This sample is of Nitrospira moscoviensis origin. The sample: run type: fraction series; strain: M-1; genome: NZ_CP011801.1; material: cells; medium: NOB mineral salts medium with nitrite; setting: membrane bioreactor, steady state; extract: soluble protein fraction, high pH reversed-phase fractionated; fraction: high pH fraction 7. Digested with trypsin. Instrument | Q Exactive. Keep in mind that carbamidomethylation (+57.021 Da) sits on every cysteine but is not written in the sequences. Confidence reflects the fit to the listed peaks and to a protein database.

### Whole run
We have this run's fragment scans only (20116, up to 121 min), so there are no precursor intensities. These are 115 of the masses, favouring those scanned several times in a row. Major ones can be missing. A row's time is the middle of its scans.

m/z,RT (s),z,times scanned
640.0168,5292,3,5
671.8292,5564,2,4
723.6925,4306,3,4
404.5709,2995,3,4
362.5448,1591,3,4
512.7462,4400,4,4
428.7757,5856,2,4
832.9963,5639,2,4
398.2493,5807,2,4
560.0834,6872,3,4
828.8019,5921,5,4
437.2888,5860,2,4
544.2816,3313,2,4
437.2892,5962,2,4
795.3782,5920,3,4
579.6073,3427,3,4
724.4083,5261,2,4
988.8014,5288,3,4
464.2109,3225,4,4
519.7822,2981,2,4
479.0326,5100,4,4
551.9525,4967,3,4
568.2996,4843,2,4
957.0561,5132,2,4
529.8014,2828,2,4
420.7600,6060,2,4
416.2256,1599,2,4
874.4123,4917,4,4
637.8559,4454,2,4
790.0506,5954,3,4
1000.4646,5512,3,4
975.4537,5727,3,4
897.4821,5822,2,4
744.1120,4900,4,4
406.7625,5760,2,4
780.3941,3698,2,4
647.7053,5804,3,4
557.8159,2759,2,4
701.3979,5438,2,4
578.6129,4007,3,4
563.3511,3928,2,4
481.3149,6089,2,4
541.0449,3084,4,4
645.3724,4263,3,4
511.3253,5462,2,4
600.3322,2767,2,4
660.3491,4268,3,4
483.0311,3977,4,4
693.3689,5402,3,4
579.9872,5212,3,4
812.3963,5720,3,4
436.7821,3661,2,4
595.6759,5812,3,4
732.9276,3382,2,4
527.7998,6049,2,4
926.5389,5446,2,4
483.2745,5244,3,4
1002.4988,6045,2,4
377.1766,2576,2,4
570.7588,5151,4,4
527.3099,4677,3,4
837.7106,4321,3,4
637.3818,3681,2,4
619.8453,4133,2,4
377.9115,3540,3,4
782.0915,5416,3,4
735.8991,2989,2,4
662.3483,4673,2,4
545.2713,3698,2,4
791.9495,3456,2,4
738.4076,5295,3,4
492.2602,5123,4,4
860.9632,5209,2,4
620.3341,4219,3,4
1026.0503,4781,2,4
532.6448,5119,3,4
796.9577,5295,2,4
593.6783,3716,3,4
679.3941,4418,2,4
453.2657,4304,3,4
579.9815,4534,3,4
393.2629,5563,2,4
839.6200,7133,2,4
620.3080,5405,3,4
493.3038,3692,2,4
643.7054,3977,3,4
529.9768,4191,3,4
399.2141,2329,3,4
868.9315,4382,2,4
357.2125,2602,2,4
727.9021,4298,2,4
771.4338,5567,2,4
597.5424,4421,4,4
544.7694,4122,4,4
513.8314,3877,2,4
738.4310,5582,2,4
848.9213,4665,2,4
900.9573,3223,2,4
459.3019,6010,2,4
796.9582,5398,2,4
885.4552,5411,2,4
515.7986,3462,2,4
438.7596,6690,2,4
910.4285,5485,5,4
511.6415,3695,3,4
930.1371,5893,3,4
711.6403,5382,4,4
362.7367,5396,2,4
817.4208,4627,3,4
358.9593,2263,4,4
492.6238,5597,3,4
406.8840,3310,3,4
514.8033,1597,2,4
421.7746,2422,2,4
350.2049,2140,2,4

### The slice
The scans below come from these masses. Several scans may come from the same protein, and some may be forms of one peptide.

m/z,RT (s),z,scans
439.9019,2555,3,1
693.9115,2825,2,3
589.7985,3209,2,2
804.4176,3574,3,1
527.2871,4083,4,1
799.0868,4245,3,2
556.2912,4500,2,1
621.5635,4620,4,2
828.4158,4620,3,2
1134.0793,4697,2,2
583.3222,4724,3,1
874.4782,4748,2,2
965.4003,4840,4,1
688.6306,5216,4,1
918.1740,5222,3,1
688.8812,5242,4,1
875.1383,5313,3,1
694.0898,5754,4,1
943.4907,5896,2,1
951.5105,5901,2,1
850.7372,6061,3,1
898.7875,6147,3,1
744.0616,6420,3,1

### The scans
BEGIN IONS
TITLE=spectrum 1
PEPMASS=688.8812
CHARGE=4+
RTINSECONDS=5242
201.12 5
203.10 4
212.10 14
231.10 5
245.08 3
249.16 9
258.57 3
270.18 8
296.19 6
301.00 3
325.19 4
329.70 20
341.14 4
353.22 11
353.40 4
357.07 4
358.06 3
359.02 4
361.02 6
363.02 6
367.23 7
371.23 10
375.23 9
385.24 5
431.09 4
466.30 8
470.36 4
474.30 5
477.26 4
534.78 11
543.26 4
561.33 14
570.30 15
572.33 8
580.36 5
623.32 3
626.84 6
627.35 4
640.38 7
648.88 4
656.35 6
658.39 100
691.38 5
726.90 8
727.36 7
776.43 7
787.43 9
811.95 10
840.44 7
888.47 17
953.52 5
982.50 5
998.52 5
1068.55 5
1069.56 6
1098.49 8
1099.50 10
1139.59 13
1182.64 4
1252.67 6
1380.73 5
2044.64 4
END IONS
Sequence: AVVTLPNVAHHAILDALQTEPSVSLR isolated at M+1 0.90
Protein: Putative 2-octaprenyl-3-methyl-6-methoxy-1, 4-benzoquinol hydroxylase (NITMOv2_2393, A0A0K2GCY0)
Marked peaks: 201.12 int VT | 203.10 int TE-CO | 212.10 int PN | 231.10 int TE | 270.18 b3 | 325.19 int LPN | 329.70 y6²⁺ | 353.22 b4-H2O | 371.23 b4 | 375.23 y3 | 466.30 b5-H2O | 474.30 y4 | 561.33 y5 | 640.38 y6-H2O | 658.39 y6 | 776.43 b15²⁺ | 787.43 y7 | 811.95 b16²⁺ | 888.47 y8 | 998.52 y9-H2O | 1182.64 y11-H2O

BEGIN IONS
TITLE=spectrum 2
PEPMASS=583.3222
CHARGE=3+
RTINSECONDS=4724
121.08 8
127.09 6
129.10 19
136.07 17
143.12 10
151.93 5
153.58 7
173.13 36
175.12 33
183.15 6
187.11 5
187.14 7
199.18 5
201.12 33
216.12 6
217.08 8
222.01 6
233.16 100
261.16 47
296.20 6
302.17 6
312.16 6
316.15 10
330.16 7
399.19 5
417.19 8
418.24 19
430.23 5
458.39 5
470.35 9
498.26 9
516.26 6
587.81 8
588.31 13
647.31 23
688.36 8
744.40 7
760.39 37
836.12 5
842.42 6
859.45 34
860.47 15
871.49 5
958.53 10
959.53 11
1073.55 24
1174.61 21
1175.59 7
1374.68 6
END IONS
Sequence: LFISLTDVVINDKDR 0.99
Protein: Uncharacterized protein (NITMOv2_4189, A0A0K2GI85)
Marked peaks: 173.13 int IS-CO | 175.12 y1 | 201.12 int IS | 217.08 int TD | 233.16 a2 | 261.16 b2 | 302.17 int SLT | 312.16 int LTD-H2O | 316.15 int TDV | 330.16 int LTD | 417.19 int SLTD | 418.24 y3 | 430.23 y7²⁺ | 587.81 y10²⁺ | 647.31 y5 | 744.40 y13²⁺ | 760.39 y6 | 859.45 y7 | 871.49 b8-H2O | 958.53 y8 | 959.53 y8 isotope | 1073.55 y9 | 1174.61 y10

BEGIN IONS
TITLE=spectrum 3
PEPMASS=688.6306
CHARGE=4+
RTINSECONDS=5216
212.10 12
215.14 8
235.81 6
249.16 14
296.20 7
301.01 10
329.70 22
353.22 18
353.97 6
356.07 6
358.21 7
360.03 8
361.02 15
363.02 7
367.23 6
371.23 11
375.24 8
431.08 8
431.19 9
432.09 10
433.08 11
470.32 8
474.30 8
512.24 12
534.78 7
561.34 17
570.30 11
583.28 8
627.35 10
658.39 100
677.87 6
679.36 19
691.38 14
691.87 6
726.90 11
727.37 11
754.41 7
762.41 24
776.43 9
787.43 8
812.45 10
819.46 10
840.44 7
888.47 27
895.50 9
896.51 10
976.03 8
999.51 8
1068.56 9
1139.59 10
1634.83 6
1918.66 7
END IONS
Sequence: AVVTLPNVAHHAILDALQTEPSVSLR 0.90
Protein: Putative 2-octaprenyl-3-methyl-6-methoxy-1, 4-benzoquinol hydroxylase (NITMOv2_2393, A0A0K2GCY0)
Marked peaks: 212.10 int PN | 215.14 int TL | 329.70 y6²⁺ | 353.22 b4-H2O | 358.21 y3-NH3 | 371.23 b4 | 375.24 y3 | 474.30 y4 | 561.34 y5 | 658.39 y6 | 762.41 y14-H2O²⁺ | 776.43 b15²⁺ | 787.43 y7 | 888.47 y8 | 999.51 y9-NH3

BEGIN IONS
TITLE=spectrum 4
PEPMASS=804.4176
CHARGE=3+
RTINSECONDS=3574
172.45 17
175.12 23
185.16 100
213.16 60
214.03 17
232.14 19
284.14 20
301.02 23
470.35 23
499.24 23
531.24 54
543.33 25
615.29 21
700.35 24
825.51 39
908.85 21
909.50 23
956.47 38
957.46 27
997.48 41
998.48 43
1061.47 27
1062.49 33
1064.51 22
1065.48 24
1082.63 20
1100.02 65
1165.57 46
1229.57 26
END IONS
Sequence: KIIAAVSAAAQGTPAPAEM[Oxidation]AQWGR 0.60; or anything else 0.40
Protein: Urate oxidase N-terminal domain-containing protein (NITMOv2_4065, A0A0K2GHX6), if the peptide is right
Marked peaks: 175.12 y1 | 232.14 y2 | 499.24 y9-CH4SO²⁺ | 531.24 y9²⁺ | 700.35 y6-CH4SO | 825.51 b9 | 1061.47 y9 | 1165.57 y11-CH4SO | 1229.57 y11

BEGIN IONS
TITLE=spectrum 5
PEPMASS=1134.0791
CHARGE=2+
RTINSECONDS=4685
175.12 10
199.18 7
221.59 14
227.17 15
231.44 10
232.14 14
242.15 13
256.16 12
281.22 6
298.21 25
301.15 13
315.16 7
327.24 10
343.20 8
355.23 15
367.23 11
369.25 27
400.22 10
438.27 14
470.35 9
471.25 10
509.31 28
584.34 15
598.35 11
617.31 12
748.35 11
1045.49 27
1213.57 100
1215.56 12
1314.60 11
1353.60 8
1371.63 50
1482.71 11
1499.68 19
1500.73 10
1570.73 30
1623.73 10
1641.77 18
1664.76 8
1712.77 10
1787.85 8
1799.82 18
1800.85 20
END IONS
Sequence: IIAAVSAAAQGTPAPAEMAQWGR 0.99
Protein: Urate oxidase N-terminal domain-containing protein (NITMOv2_4065, A0A0K2GHX6)
Marked peaks: 175.12 y1 | 199.18 a2 | 227.17 b2 | 232.14 y2 | 242.15 int AAV | 256.16 int IAA | 298.21 b3 | 301.15 int SAAA | 355.23 int IAAV | 369.25 b4 | 617.31 y5 | 748.35 y6 | 1045.49 y9 | 1213.57 y11 | 1314.60 y12 | 1353.60 y13-H2O | 1371.63 y13 | 1499.68 y14 | 1570.73 y15 | 1623.73 y16-H2O | 1641.77 y16 | 1712.77 y17 | 1799.82 y18

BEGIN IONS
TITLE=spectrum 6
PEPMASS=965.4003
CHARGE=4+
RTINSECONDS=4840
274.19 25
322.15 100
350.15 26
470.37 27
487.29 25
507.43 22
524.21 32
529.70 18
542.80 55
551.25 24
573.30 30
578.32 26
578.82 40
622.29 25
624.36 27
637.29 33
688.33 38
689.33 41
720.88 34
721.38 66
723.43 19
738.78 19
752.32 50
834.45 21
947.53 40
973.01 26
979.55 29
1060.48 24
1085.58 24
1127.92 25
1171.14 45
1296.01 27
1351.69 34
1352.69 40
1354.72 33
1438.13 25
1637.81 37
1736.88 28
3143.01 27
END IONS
Sequence: none found
Several fragments fit a peptide of similar m/z: GGVEHAAVLLHAVGEVGESVQQVHNVVR [z=3] - 274.19 y2 | 622.29 b7 | 624.36 y5 | 723.43 y6 | 834.45 b9 | 947.53 b10 | 979.55 y8

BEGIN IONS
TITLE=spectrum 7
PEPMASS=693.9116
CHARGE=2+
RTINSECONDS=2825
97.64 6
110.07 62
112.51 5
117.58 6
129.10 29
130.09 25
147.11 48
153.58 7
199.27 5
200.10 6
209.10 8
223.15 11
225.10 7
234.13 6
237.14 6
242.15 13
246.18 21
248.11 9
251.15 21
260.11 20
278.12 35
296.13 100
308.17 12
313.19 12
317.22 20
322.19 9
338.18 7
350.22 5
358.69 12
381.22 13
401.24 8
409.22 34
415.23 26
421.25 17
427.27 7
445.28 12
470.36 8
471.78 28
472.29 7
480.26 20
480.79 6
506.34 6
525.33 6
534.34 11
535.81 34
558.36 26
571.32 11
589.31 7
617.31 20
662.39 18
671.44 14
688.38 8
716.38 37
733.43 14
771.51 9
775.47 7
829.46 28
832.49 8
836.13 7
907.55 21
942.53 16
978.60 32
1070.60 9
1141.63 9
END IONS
Sequence: ASHLAHVILQAVK 0.99
Protein: DUF507 domain-containing protein (NITMOv2_1455, A0A0K2GBB8)
Marked peaks: 110.07 H immonium | 129.10 y1-H2O | 130.09 y1-NH3 | 147.11 y1 | 200.10 int QA | 209.10 int AH | 223.15 int HL-CO | 225.10 int SH | 237.14 int HV | 242.15 int LQ | 246.18 y2 | 251.15 int HL | 278.12 b3-H2O | 296.13 b3 | 308.17 int AHV | 313.19 int LQA | 317.22 y3 | 322.19 int HLA | 338.18 int SHL | 350.22 int HVI | 358.69 b7²⁺ | 381.22 a4 | 409.22 b4 | 415.23 b8²⁺ | 421.25 int LAHV | 427.27 y4-H2O | 445.28 y4 | 471.78 b9²⁺ | 480.26 b5 | 535.81 b10²⁺ | 558.36 y5 | 571.32 b11²⁺ | 589.31 a6 | 617.31 b6 | 671.44 y6 | 688.38 a7 | 716.38 b7 | 829.46 b8 | 978.60 y9 | 1070.60 b10 | 1141.63 b11

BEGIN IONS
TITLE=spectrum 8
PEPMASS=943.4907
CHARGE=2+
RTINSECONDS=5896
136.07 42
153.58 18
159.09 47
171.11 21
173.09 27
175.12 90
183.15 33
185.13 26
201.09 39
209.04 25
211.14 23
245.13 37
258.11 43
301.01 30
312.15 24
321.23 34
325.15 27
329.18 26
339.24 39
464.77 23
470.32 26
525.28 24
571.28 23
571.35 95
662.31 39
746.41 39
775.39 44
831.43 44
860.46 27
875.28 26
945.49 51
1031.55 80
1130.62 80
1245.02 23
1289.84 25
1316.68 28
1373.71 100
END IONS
Sequence: AEGVGVGWVSIMEPSVLR 0.99
Protein: corrinoid adenosyltransferase (NITMOv2_1603, A0A0K2GBQ9)
Marked peaks: 159.09 W immonium | 173.09 a2 | 175.12 y1 | 201.09 b2 | 258.11 b3 | 571.35 y5 | 831.43 y7 | 1031.55 y9 | 1130.62 y10 | 1373.71 y12

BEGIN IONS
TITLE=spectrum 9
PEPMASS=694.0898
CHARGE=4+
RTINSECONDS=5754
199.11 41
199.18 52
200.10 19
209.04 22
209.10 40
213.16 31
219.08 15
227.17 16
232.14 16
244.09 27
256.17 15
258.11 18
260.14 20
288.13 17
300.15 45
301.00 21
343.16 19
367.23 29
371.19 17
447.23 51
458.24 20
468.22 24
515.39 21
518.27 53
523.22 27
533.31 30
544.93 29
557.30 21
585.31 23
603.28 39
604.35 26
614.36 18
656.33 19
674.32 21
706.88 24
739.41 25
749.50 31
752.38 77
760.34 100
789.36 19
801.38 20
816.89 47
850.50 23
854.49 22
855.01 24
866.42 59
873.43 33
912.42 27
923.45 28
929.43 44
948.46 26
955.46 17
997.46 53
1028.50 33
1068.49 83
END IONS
Sequence: TPTWVTDGAVLIGDAAHAMNPHASQGR 0.99
Protein: Putative 2-octaprenyl-3-methyl-6-methoxy-1, 4-benzoquinol hydroxylase (NITMOv2_2393, A0A0K2GCY0)
Marked peaks: 199.11 b2 | 199.18 int LI-CO | 213.16 int VL | 227.17 int LI | 232.14 y2 | 244.09 int DGA | 258.11 int DAA | 260.14 int TW-CO | 288.13 int TW | 300.15 b3 | 343.16 int DGAV | 447.23 y4 | 468.22 b4-H2O | 518.27 y5 | 544.93 y16³⁺ | 585.31 b5 | 603.28 y11²⁺ | 674.32 y13²⁺ | 752.38 y7 | 760.34 y15²⁺ | 801.38 b7 | 816.89 y16²⁺ | 866.42 y8 | 873.43 y17²⁺ | 929.43 b9 | 997.46 y9 | 1028.50 b10 | 1068.49 y10

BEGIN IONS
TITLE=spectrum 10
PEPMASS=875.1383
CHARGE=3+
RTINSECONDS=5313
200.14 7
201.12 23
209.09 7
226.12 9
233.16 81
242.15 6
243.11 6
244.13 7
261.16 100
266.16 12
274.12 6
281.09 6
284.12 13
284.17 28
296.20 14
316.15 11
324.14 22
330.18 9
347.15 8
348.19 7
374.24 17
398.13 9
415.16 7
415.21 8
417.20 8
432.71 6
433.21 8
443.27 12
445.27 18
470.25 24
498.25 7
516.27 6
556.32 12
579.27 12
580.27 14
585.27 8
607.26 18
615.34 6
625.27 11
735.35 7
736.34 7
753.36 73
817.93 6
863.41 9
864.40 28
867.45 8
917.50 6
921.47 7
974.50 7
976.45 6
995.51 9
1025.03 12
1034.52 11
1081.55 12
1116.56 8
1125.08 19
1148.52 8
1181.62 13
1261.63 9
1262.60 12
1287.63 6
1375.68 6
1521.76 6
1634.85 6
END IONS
Sequence: LFISLTDVVINDKDRSDFVAINK isolated at M+1 0.90
Protein: Uncharacterized protein (NITMOv2_4189, A0A0K2GI85)
Marked peaks: 233.16 a2 | 244.13 y2-NH3 | 261.16 b2 | 316.15 int TDV | 330.18 int FIS-H2O | 348.19 int FIS | 374.24 b3 | 415.21 int TDVV | 433.21 int DFVA | 443.27 b4-H2O | 445.27 y4 | 817.93 y14²⁺ | 867.45 y15²⁺ | 974.50 y17²⁺ | 1025.03 y18²⁺ | 1081.55 y19²⁺ | 1116.56 b20-NH3²⁺ | 1125.08 b20²⁺ | 1181.62 b21²⁺ | 1521.76 y13 | 1634.85 y14

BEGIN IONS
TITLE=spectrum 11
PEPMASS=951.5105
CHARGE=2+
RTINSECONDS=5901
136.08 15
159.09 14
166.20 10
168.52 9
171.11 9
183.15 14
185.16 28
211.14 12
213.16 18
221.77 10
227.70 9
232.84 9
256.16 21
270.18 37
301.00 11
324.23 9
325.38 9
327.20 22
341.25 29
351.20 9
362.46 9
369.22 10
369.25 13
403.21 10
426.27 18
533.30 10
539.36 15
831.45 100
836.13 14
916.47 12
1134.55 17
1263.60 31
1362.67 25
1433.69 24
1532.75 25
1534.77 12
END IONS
Sequence: LVGVVAVESTDPLAFMPR isolated at M+1 0.99
Protein: Putative phytochrome sensor protein (NITMOv2_0464, A0A0K2G7K2)
Marked peaks: 171.11 int VA | 183.15 int PL-CO | 185.16 a2 | 211.14 int PL | 213.16 b2 | 256.16 int VGV | 270.18 b3 | 327.20 int GVVA | 341.25 a4 | 369.25 b4 | 403.21 y3 | 539.36 b6 | 831.45 y7 | 1134.55 y10 | 1263.60 y11 | 1362.67 y12 | 1433.69 y13 | 1532.75 y14

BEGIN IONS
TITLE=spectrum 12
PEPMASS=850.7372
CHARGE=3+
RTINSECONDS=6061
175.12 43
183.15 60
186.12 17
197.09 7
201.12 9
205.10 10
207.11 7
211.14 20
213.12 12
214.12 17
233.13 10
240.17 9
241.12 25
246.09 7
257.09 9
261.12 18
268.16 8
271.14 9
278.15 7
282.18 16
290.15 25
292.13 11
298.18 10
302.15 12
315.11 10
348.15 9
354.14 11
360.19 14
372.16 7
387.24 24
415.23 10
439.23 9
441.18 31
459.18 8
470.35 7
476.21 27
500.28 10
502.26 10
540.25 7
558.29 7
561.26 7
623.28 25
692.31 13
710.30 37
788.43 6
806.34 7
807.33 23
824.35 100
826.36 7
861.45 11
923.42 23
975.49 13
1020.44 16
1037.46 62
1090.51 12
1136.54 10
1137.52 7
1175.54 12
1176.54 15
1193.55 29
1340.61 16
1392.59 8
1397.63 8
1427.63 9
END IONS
Sequence: FGPISPYVNM[Oxidation]SFGVNVNSFGEDR isolated at M+1 0.90
Protein: Outer membrane protein beta-barrel domain-containing protein (NITMOv2_0306, A0A0K2G798)
Marked peaks: 175.12 y1 | 183.15 int PI-CO | 186.12 int VN-CO | 201.12 int IS | 205.10 b2 | 211.14 int PI | 214.12 int VN | 233.13 int PY-CO | 261.12 int PY | 268.16 int GPI | 271.14 int GVN | 290.15 y2 | 292.13 int SFG | 298.18 int PIS | 302.15 b3 | 348.15 int SPY | 360.19 int PYV | 387.24 a4 | 415.23 b4 | 459.18 y4-NH3 | 476.21 y4 | 502.26 b5 | 558.29 int PISPY | 623.28 y5 | 692.31 y6-H2O | 710.30 y6 | 806.34 y7-H2O | 807.33 y7-NH3 | 824.35 y7 | 861.45 b8 | 923.42 y8 | 975.49 b9 | 1020.44 y9-NH3 | 1037.46 y9 | 1136.54 y10 | 1175.54 y11-H2O | 1176.54 y11-NH3 | 1193.55 y11 | 1340.61 y12 | 1427.63 y13

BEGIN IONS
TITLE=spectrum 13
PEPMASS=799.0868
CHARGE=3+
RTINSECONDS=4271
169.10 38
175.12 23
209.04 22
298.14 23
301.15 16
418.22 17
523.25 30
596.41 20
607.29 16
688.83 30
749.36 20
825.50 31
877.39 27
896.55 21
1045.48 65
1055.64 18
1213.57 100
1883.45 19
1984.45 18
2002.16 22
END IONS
Against scan 5, the neutral mass is about 128.09 Da heavier. The peaks in common include scan 5's y1, y9 and y11.
Sequence: KIIAAVSAAAQGTPAPAEMAQWGR 0.90
Protein: Urate oxidase N-terminal domain-containing protein (NITMOv2_4065, A0A0K2GHX6)
Marked peaks: 169.10 int PA | 175.12 y1 | 298.14 int PAE | 418.22 y3 | 523.25 y9²⁺ | 596.41 b6 | 607.29 y11²⁺ | 877.39 y7 | 896.55 b10 | 1045.48 y9 | 1213.57 y11

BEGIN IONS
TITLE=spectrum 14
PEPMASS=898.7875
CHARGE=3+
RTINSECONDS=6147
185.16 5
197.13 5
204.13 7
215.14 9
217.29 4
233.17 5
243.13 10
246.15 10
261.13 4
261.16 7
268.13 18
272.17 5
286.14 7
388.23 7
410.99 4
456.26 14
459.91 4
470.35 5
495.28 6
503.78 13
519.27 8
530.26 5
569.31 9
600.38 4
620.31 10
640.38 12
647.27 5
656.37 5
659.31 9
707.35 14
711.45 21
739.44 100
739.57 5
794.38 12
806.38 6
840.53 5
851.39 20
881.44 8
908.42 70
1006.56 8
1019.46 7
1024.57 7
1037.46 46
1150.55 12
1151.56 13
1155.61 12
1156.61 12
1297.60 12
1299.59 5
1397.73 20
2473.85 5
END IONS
Sequence: RLADALVPSTMLEFLEGGSSTMAAAR 0.99
Protein: Putative Fumarylacetoacetase (NITMOv2_0062, A0A0K2G6M8)
Marked peaks: 197.13 int VP | 215.14 int LE-CO | 233.17 int FL-CO | 243.13 int LE | 246.15 y2 | 261.16 int FL | 268.13 int PST-H2O | 286.14 int PST | 388.23 y4 | 456.26 b4 | 503.78 b10-H2O²⁺ | 519.27 y5 | 530.26 int PSTML | 569.31 b11-H2O²⁺ | 620.31 y6 | 640.38 b6 | 659.31 int PSTMLE | 707.35 y7 | 711.45 a7 | 739.44 b7 | 794.38 y8 | 851.39 y9 | 908.42 y10 | 1006.56 b10-H2O | 1019.46 y11-H2O | 1024.57 b10 | 1037.46 y11 | 1150.55 y12 | 1151.56 y12 isotope | 1155.61 b11 | 1156.61 b11 isotope | 1297.60 y13 | 1397.73 b13

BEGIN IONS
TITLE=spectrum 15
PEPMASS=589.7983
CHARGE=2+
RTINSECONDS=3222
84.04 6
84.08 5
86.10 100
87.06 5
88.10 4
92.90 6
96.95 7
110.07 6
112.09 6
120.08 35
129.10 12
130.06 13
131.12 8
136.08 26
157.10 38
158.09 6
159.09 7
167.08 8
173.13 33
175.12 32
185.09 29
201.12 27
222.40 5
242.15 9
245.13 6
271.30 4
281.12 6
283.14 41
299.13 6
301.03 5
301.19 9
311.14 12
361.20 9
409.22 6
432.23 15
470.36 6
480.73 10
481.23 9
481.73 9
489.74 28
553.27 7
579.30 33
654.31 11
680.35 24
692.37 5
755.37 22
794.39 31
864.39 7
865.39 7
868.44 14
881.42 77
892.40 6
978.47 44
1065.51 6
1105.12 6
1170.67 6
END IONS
Sequence: ISPSNTFAWR 0.99
Protein: Outer membrane protein beta-barrel domain-containing protein (NITMOv2_0306, A0A0K2G798)
Marked peaks: 86.10 L/I immonium | 87.06 N immonium | 112.09 R-NH3 immonium | 120.08 F immonium | 157.10 int SP-CO | 158.09 y1-NH3 | 159.09 W immonium | 167.08 int SP-H2O | 173.13 a2 | 175.12 y1 | 185.09 int SP | 201.12 b2 | 281.12 int PSN-H2O | 299.13 int PSN | 361.20 y2 | 432.23 y3 | 480.73 y8-H2O²⁺ | 481.23 y8-NH3²⁺ | 481.73 y8-NH3²⁺ isotope | 489.74 y8²⁺ | 579.30 y4 | 680.35 y5 | 794.39 y6 | 864.39 y7-NH3 | 865.39 y7-NH3 isotope | 881.42 y7 | 978.47 y8 | 1065.51 y9

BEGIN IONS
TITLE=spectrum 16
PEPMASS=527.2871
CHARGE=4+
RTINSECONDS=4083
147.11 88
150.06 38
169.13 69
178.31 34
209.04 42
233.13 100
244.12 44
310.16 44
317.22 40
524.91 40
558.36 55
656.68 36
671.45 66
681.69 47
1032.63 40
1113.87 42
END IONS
Relative to scan 7, the neutral mass is about 719.31 Da heavier. Recurring here: scan 7's y1, y3, y5 and y6.
Sequence: M[Oxidation]LSEDKASHLAHVILQAVK 0.60; or anything else 0.40
Protein: DUF507 domain-containing protein (NITMOv2_1455, A0A0K2GBB8), if the peptide is right
Marked peaks: 147.11 y1 | 233.13 a2 | 317.22 y3 | 558.36 y5 | 671.45 y6

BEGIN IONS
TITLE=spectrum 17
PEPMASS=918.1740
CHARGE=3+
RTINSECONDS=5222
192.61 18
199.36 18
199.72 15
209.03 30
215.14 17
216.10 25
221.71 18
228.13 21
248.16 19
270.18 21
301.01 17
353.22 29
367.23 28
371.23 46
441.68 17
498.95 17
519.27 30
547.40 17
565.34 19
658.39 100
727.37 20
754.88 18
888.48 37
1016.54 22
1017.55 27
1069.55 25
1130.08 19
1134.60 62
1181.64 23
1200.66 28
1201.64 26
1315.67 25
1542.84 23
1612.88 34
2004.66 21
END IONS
Sequence: AVVTLPNVAHHAILDALQTEPSVSLR isolated at M+1 0.90
Protein: Putative 2-octaprenyl-3-methyl-6-methoxy-1, 4-benzoquinol hydroxylase (NITMOv2_2393, A0A0K2GCY0)
Marked peaks: 215.14 int TL | 270.18 b3 | 353.22 b4-H2O | 371.23 b4 | 519.27 int PNVAH | 658.39 y6 | 888.48 y8 | 1016.54 y9 | 1017.55 y9 isotope | 1134.60 y21²⁺ | 1200.66 y11 | 1315.67 y12 | 1612.88 y15

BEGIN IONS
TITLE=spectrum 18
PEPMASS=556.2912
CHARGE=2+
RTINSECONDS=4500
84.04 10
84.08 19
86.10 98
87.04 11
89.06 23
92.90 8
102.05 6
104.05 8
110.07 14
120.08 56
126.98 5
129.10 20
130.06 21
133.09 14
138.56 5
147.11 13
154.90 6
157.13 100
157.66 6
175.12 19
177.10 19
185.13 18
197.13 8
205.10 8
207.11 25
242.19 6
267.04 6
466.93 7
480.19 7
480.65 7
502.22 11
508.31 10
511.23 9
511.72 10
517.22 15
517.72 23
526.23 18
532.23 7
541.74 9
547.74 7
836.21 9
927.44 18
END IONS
Sequence: no confident match

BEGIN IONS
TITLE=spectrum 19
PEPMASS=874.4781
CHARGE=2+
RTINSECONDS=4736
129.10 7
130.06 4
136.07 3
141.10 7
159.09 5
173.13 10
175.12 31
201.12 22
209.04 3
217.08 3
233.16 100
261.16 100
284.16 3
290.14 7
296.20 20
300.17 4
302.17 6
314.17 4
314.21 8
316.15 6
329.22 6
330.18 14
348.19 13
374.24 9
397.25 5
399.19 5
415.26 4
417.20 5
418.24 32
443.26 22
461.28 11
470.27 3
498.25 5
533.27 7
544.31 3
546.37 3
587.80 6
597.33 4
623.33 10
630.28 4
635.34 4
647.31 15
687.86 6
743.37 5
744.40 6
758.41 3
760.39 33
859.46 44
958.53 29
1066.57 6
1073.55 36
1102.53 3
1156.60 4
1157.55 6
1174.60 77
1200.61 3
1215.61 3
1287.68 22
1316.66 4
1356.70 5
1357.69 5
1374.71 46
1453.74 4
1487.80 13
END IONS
Same neutral mass as scan 2, in a different charge state and at about the same time. Shared peaks include scan 2's y5, y6, y7, y8, y9, y10, y10²⁺ and y13²⁺.
Sequence: LFISLTDVVINDKDR 0.99
Protein: Uncharacterized protein (NITMOv2_4189, A0A0K2GI85)
Marked peaks: 173.13 int IS-CO | 175.12 y1 | 201.12 int IS | 217.08 int TD | 233.16 a2 | 261.16 b2 | 284.16 int SLT-H2O | 290.14 y2 | 296.20 int ISL-H2O | 302.17 int SLT | 314.17 int DVV | 314.21 int ISL | 316.15 int TDV | 330.18 int FIS-H2O | 348.19 int FIS | 374.24 b3 | 417.20 int SLTD | 418.24 y3 | 443.26 b4-H2O | 461.28 b4 | 533.27 y4 | 587.80 y10²⁺ | 630.28 y5-NH3 | 635.34 y11-H2O²⁺ | 647.31 y5 | 687.86 y12²⁺ | 743.37 y6-NH3 | 744.40 y13²⁺ | 760.39 y6 | 859.46 y7 | 958.53 y8 | 1073.55 y9 | 1174.60 y10 | 1287.68 y11 | 1356.70 y12-H2O | 1357.69 y12-NH3 | 1374.71 y12 | 1487.80 y13

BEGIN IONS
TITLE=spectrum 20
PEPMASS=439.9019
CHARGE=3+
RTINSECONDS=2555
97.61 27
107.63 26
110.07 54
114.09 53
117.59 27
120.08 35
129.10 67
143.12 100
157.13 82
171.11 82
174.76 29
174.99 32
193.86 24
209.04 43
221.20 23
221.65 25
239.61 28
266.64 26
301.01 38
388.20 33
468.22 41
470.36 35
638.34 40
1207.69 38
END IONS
Sequence: VAVLCHGFLSSK 0.90
Protein: Peptidase S9 prolyl oligopeptidase catalytic domain-containing protein (NITMOv2_1083, A0A0K2G9I1)
Marked peaks: 110.07 H immonium | 120.08 F immonium | 129.10 y1-H2O | 143.12 a2 | 171.11 b2 | 388.20 y7²⁺ | 468.22 y8²⁺ | 638.34 y6

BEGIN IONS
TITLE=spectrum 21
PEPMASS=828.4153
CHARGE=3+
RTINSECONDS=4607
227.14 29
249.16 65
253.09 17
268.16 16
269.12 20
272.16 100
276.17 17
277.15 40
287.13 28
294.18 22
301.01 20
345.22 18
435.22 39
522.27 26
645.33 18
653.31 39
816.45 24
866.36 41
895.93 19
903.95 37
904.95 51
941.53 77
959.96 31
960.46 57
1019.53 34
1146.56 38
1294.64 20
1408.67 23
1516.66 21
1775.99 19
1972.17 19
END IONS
Sequence: SAIYLQGTQLDFHKDLMGGNFK 0.90
Protein: FeS cluster assembly protein (iscA, A0A0K2GJ83)
Marked peaks: 269.12 int QGT-H2O | 272.16 b3 | 276.17 y2-H2O | 277.15 y2-NH3 | 287.13 int QGT | 294.18 y2 | 435.22 b4 | 522.27 y5 | 653.31 y6 | 895.93 y16-NH3²⁺ | 959.96 y17-NH3²⁺ | 960.46 y17-NH3²⁺ isotope | 1146.56 y10 | 1408.67 y12

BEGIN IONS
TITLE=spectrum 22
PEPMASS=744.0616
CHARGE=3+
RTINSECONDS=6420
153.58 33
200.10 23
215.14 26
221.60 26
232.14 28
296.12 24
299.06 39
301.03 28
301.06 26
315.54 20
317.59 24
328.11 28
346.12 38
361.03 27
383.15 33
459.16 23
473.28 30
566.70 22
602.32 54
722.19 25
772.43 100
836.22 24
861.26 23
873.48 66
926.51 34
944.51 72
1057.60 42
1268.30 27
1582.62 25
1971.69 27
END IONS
Sequence: EDTMLTIVAAQLATGIEQLGR 0.90
Protein: Putative phytochrome sensor protein (NITMOv2_0464, A0A0K2G7K2)
Marked peaks: 200.10 int AQ | 215.14 int LT | 232.14 y2 | 328.11 b3-H2O | 346.12 b3 | 459.16 b4-H2O | 473.28 y4 | 602.32 y5 | 772.43 y7 | 873.48 y8 | 926.51 y9-H2O | 944.51 y9 | 1057.60 y10

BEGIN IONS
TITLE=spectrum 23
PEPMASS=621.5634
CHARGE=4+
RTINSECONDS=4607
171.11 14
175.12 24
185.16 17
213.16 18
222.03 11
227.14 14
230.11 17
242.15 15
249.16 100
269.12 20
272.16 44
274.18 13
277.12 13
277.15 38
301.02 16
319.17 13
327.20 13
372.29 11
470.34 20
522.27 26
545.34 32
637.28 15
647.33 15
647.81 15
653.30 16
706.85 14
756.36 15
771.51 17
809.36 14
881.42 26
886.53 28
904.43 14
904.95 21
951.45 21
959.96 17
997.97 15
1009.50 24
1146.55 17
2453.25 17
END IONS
The same neutral mass as scan 21, at another charge and at about the same time. Shared peaks include scan 21's b3, y5, y6 and y10.
Sequence: SAIYLQGTQLDFHKDLMGGNFK 0.90
Protein: FeS cluster assembly protein (iscA, A0A0K2GJ83)
Marked peaks: 272.16 b3 | 277.15 y2-NH3 | 522.27 y5 | 647.33 y11²⁺ | 653.30 y6 | 881.42 y8 | 904.43 y16²⁺ | 959.96 y17-NH3²⁺ | 1009.50 y9 | 1146.55 y10

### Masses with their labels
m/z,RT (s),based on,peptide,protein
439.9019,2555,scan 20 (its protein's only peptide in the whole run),VAVLCHGFLSSK,Peptidase S9 prolyl oligopeptidase catalytic domain-containing protein (A0A0K2G9I1) (rests on one peptide)
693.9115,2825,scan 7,ASHLAHVILQAVK,DUF507 domain-containing protein (A0A0K2GBB8)
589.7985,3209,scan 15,ISPSNTFAWR,Outer membrane protein beta-barrel domain-containing protein (A0A0K2G798)
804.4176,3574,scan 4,KIIAAVSAAAQGTPAPAEM[Oxidation]AQWGR (uncertain),"Urate oxidase N-terminal domain-containing protein (A0A0K2GHX6), if the peptide is right"
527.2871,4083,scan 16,M[Oxidation]LSEDKASHLAHVILQAVK (uncertain),"DUF507 domain-containing protein (A0A0K2GBB8), if the peptide is right"
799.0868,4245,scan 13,KIIAAVSAAAQGTPAPAEMAQWGR,Urate oxidase N-terminal domain-containing protein (A0A0K2GHX6)
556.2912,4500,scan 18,no label,-
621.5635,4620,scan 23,SAIYLQGTQLDFHKDLMGGNFK,iscA
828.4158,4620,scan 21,SAIYLQGTQLDFHKDLMGGNFK,iscA
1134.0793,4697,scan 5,IIAAVSAAAQGTPAPAEMAQWGR,Urate oxidase N-terminal domain-containing protein (A0A0K2GHX6)
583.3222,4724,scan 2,LFISLTDVVINDKDR,Uncharacterized protein (A0A0K2GI85)
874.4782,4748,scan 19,LFISLTDVVINDKDR,Uncharacterized protein (A0A0K2GI85)
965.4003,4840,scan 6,no label,-
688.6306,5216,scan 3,AVVTLPNVAHHAILDALQTEPSVSLR,"Putative 2-octaprenyl-3-methyl-6-methoxy-1, 4-benzoquinol hydroxylase (A0A0K2GCY0)"
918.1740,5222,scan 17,AVVTLPNVAHHAILDALQTEPSVSLR isolated at M+1,"Putative 2-octaprenyl-3-methyl-6-methoxy-1, 4-benzoquinol hydroxylase (A0A0K2GCY0)"
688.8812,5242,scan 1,AVVTLPNVAHHAILDALQTEPSVSLR isolated at M+1,"Putative 2-octaprenyl-3-methyl-6-methoxy-1, 4-benzoquinol hydroxylase (A0A0K2GCY0)"
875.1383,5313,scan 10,LFISLTDVVINDKDRSDFVAINK isolated at M+1,Uncharacterized protein (A0A0K2GI85)
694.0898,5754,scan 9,TPTWVTDGAVLIGDAAHAMNPHASQGR,"Putative 2-octaprenyl-3-methyl-6-methoxy-1, 4-benzoquinol hydroxylase (A0A0K2GCY0)"
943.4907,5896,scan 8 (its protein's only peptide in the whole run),AEGVGVGWVSIMEPSVLR,corrinoid adenosyltransferase (A0A0K2GBQ9) (rests on one peptide)
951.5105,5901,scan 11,LVGVVAVESTDPLAFMPR isolated at M+1,Putative phytochrome sensor protein (A0A0K2G7K2)
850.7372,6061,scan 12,FGPISPYVNM[Oxidation]SFGVNVNSFGEDR isolated at M+1,Outer membrane protein beta-barrel domain-containing protein (A0A0K2G798)
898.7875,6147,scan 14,RLADALVPSTMLEFLEGGSSTMAAAR,Putative Fumarylacetoacetase (A0A0K2G6M8)
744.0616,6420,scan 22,EDTMLTIVAAQLATGIEQLGR,Putative phytochrome sensor protein (A0A0K2G7K2)

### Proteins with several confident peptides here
- Scans 1, 3, 9 and 17: 2 peptides of Putative 2-octaprenyl-3-methyl-6-methoxy-1, 4-benzoquinol hydroxylase (NITMOv2_2393, A0A0K2GCY0). These scans cover residues 101-126 and 277-303 of its 423 residues.
- Scans 2, 10 and 19: 2 peptides of Uncharacterized protein (NITMOv2_4189, A0A0K2GI85). These scans cover residues 42-64 of its 73 residues.
- Scans 5 and 13: 2 peptides of Urate oxidase N-terminal domain-containing protein (NITMOv2_4065, A0A0K2GHX6). These scans cover residues 145-168 of its 195 residues. Scan 4 may belong here too.
- Scans 11 and 22: 2 peptides of Putative phytochrome sensor protein (NITMOv2_0464, A0A0K2G7K2). These scans cover residues 293-331 of its 460 residues.
- Scans 12 and 15: 2 peptides of Outer membrane protein beta-barrel domain-containing protein (NITMOv2_0306, A0A0K2G798). These scans cover residues 126-148 and 153-162 of its 215 residues.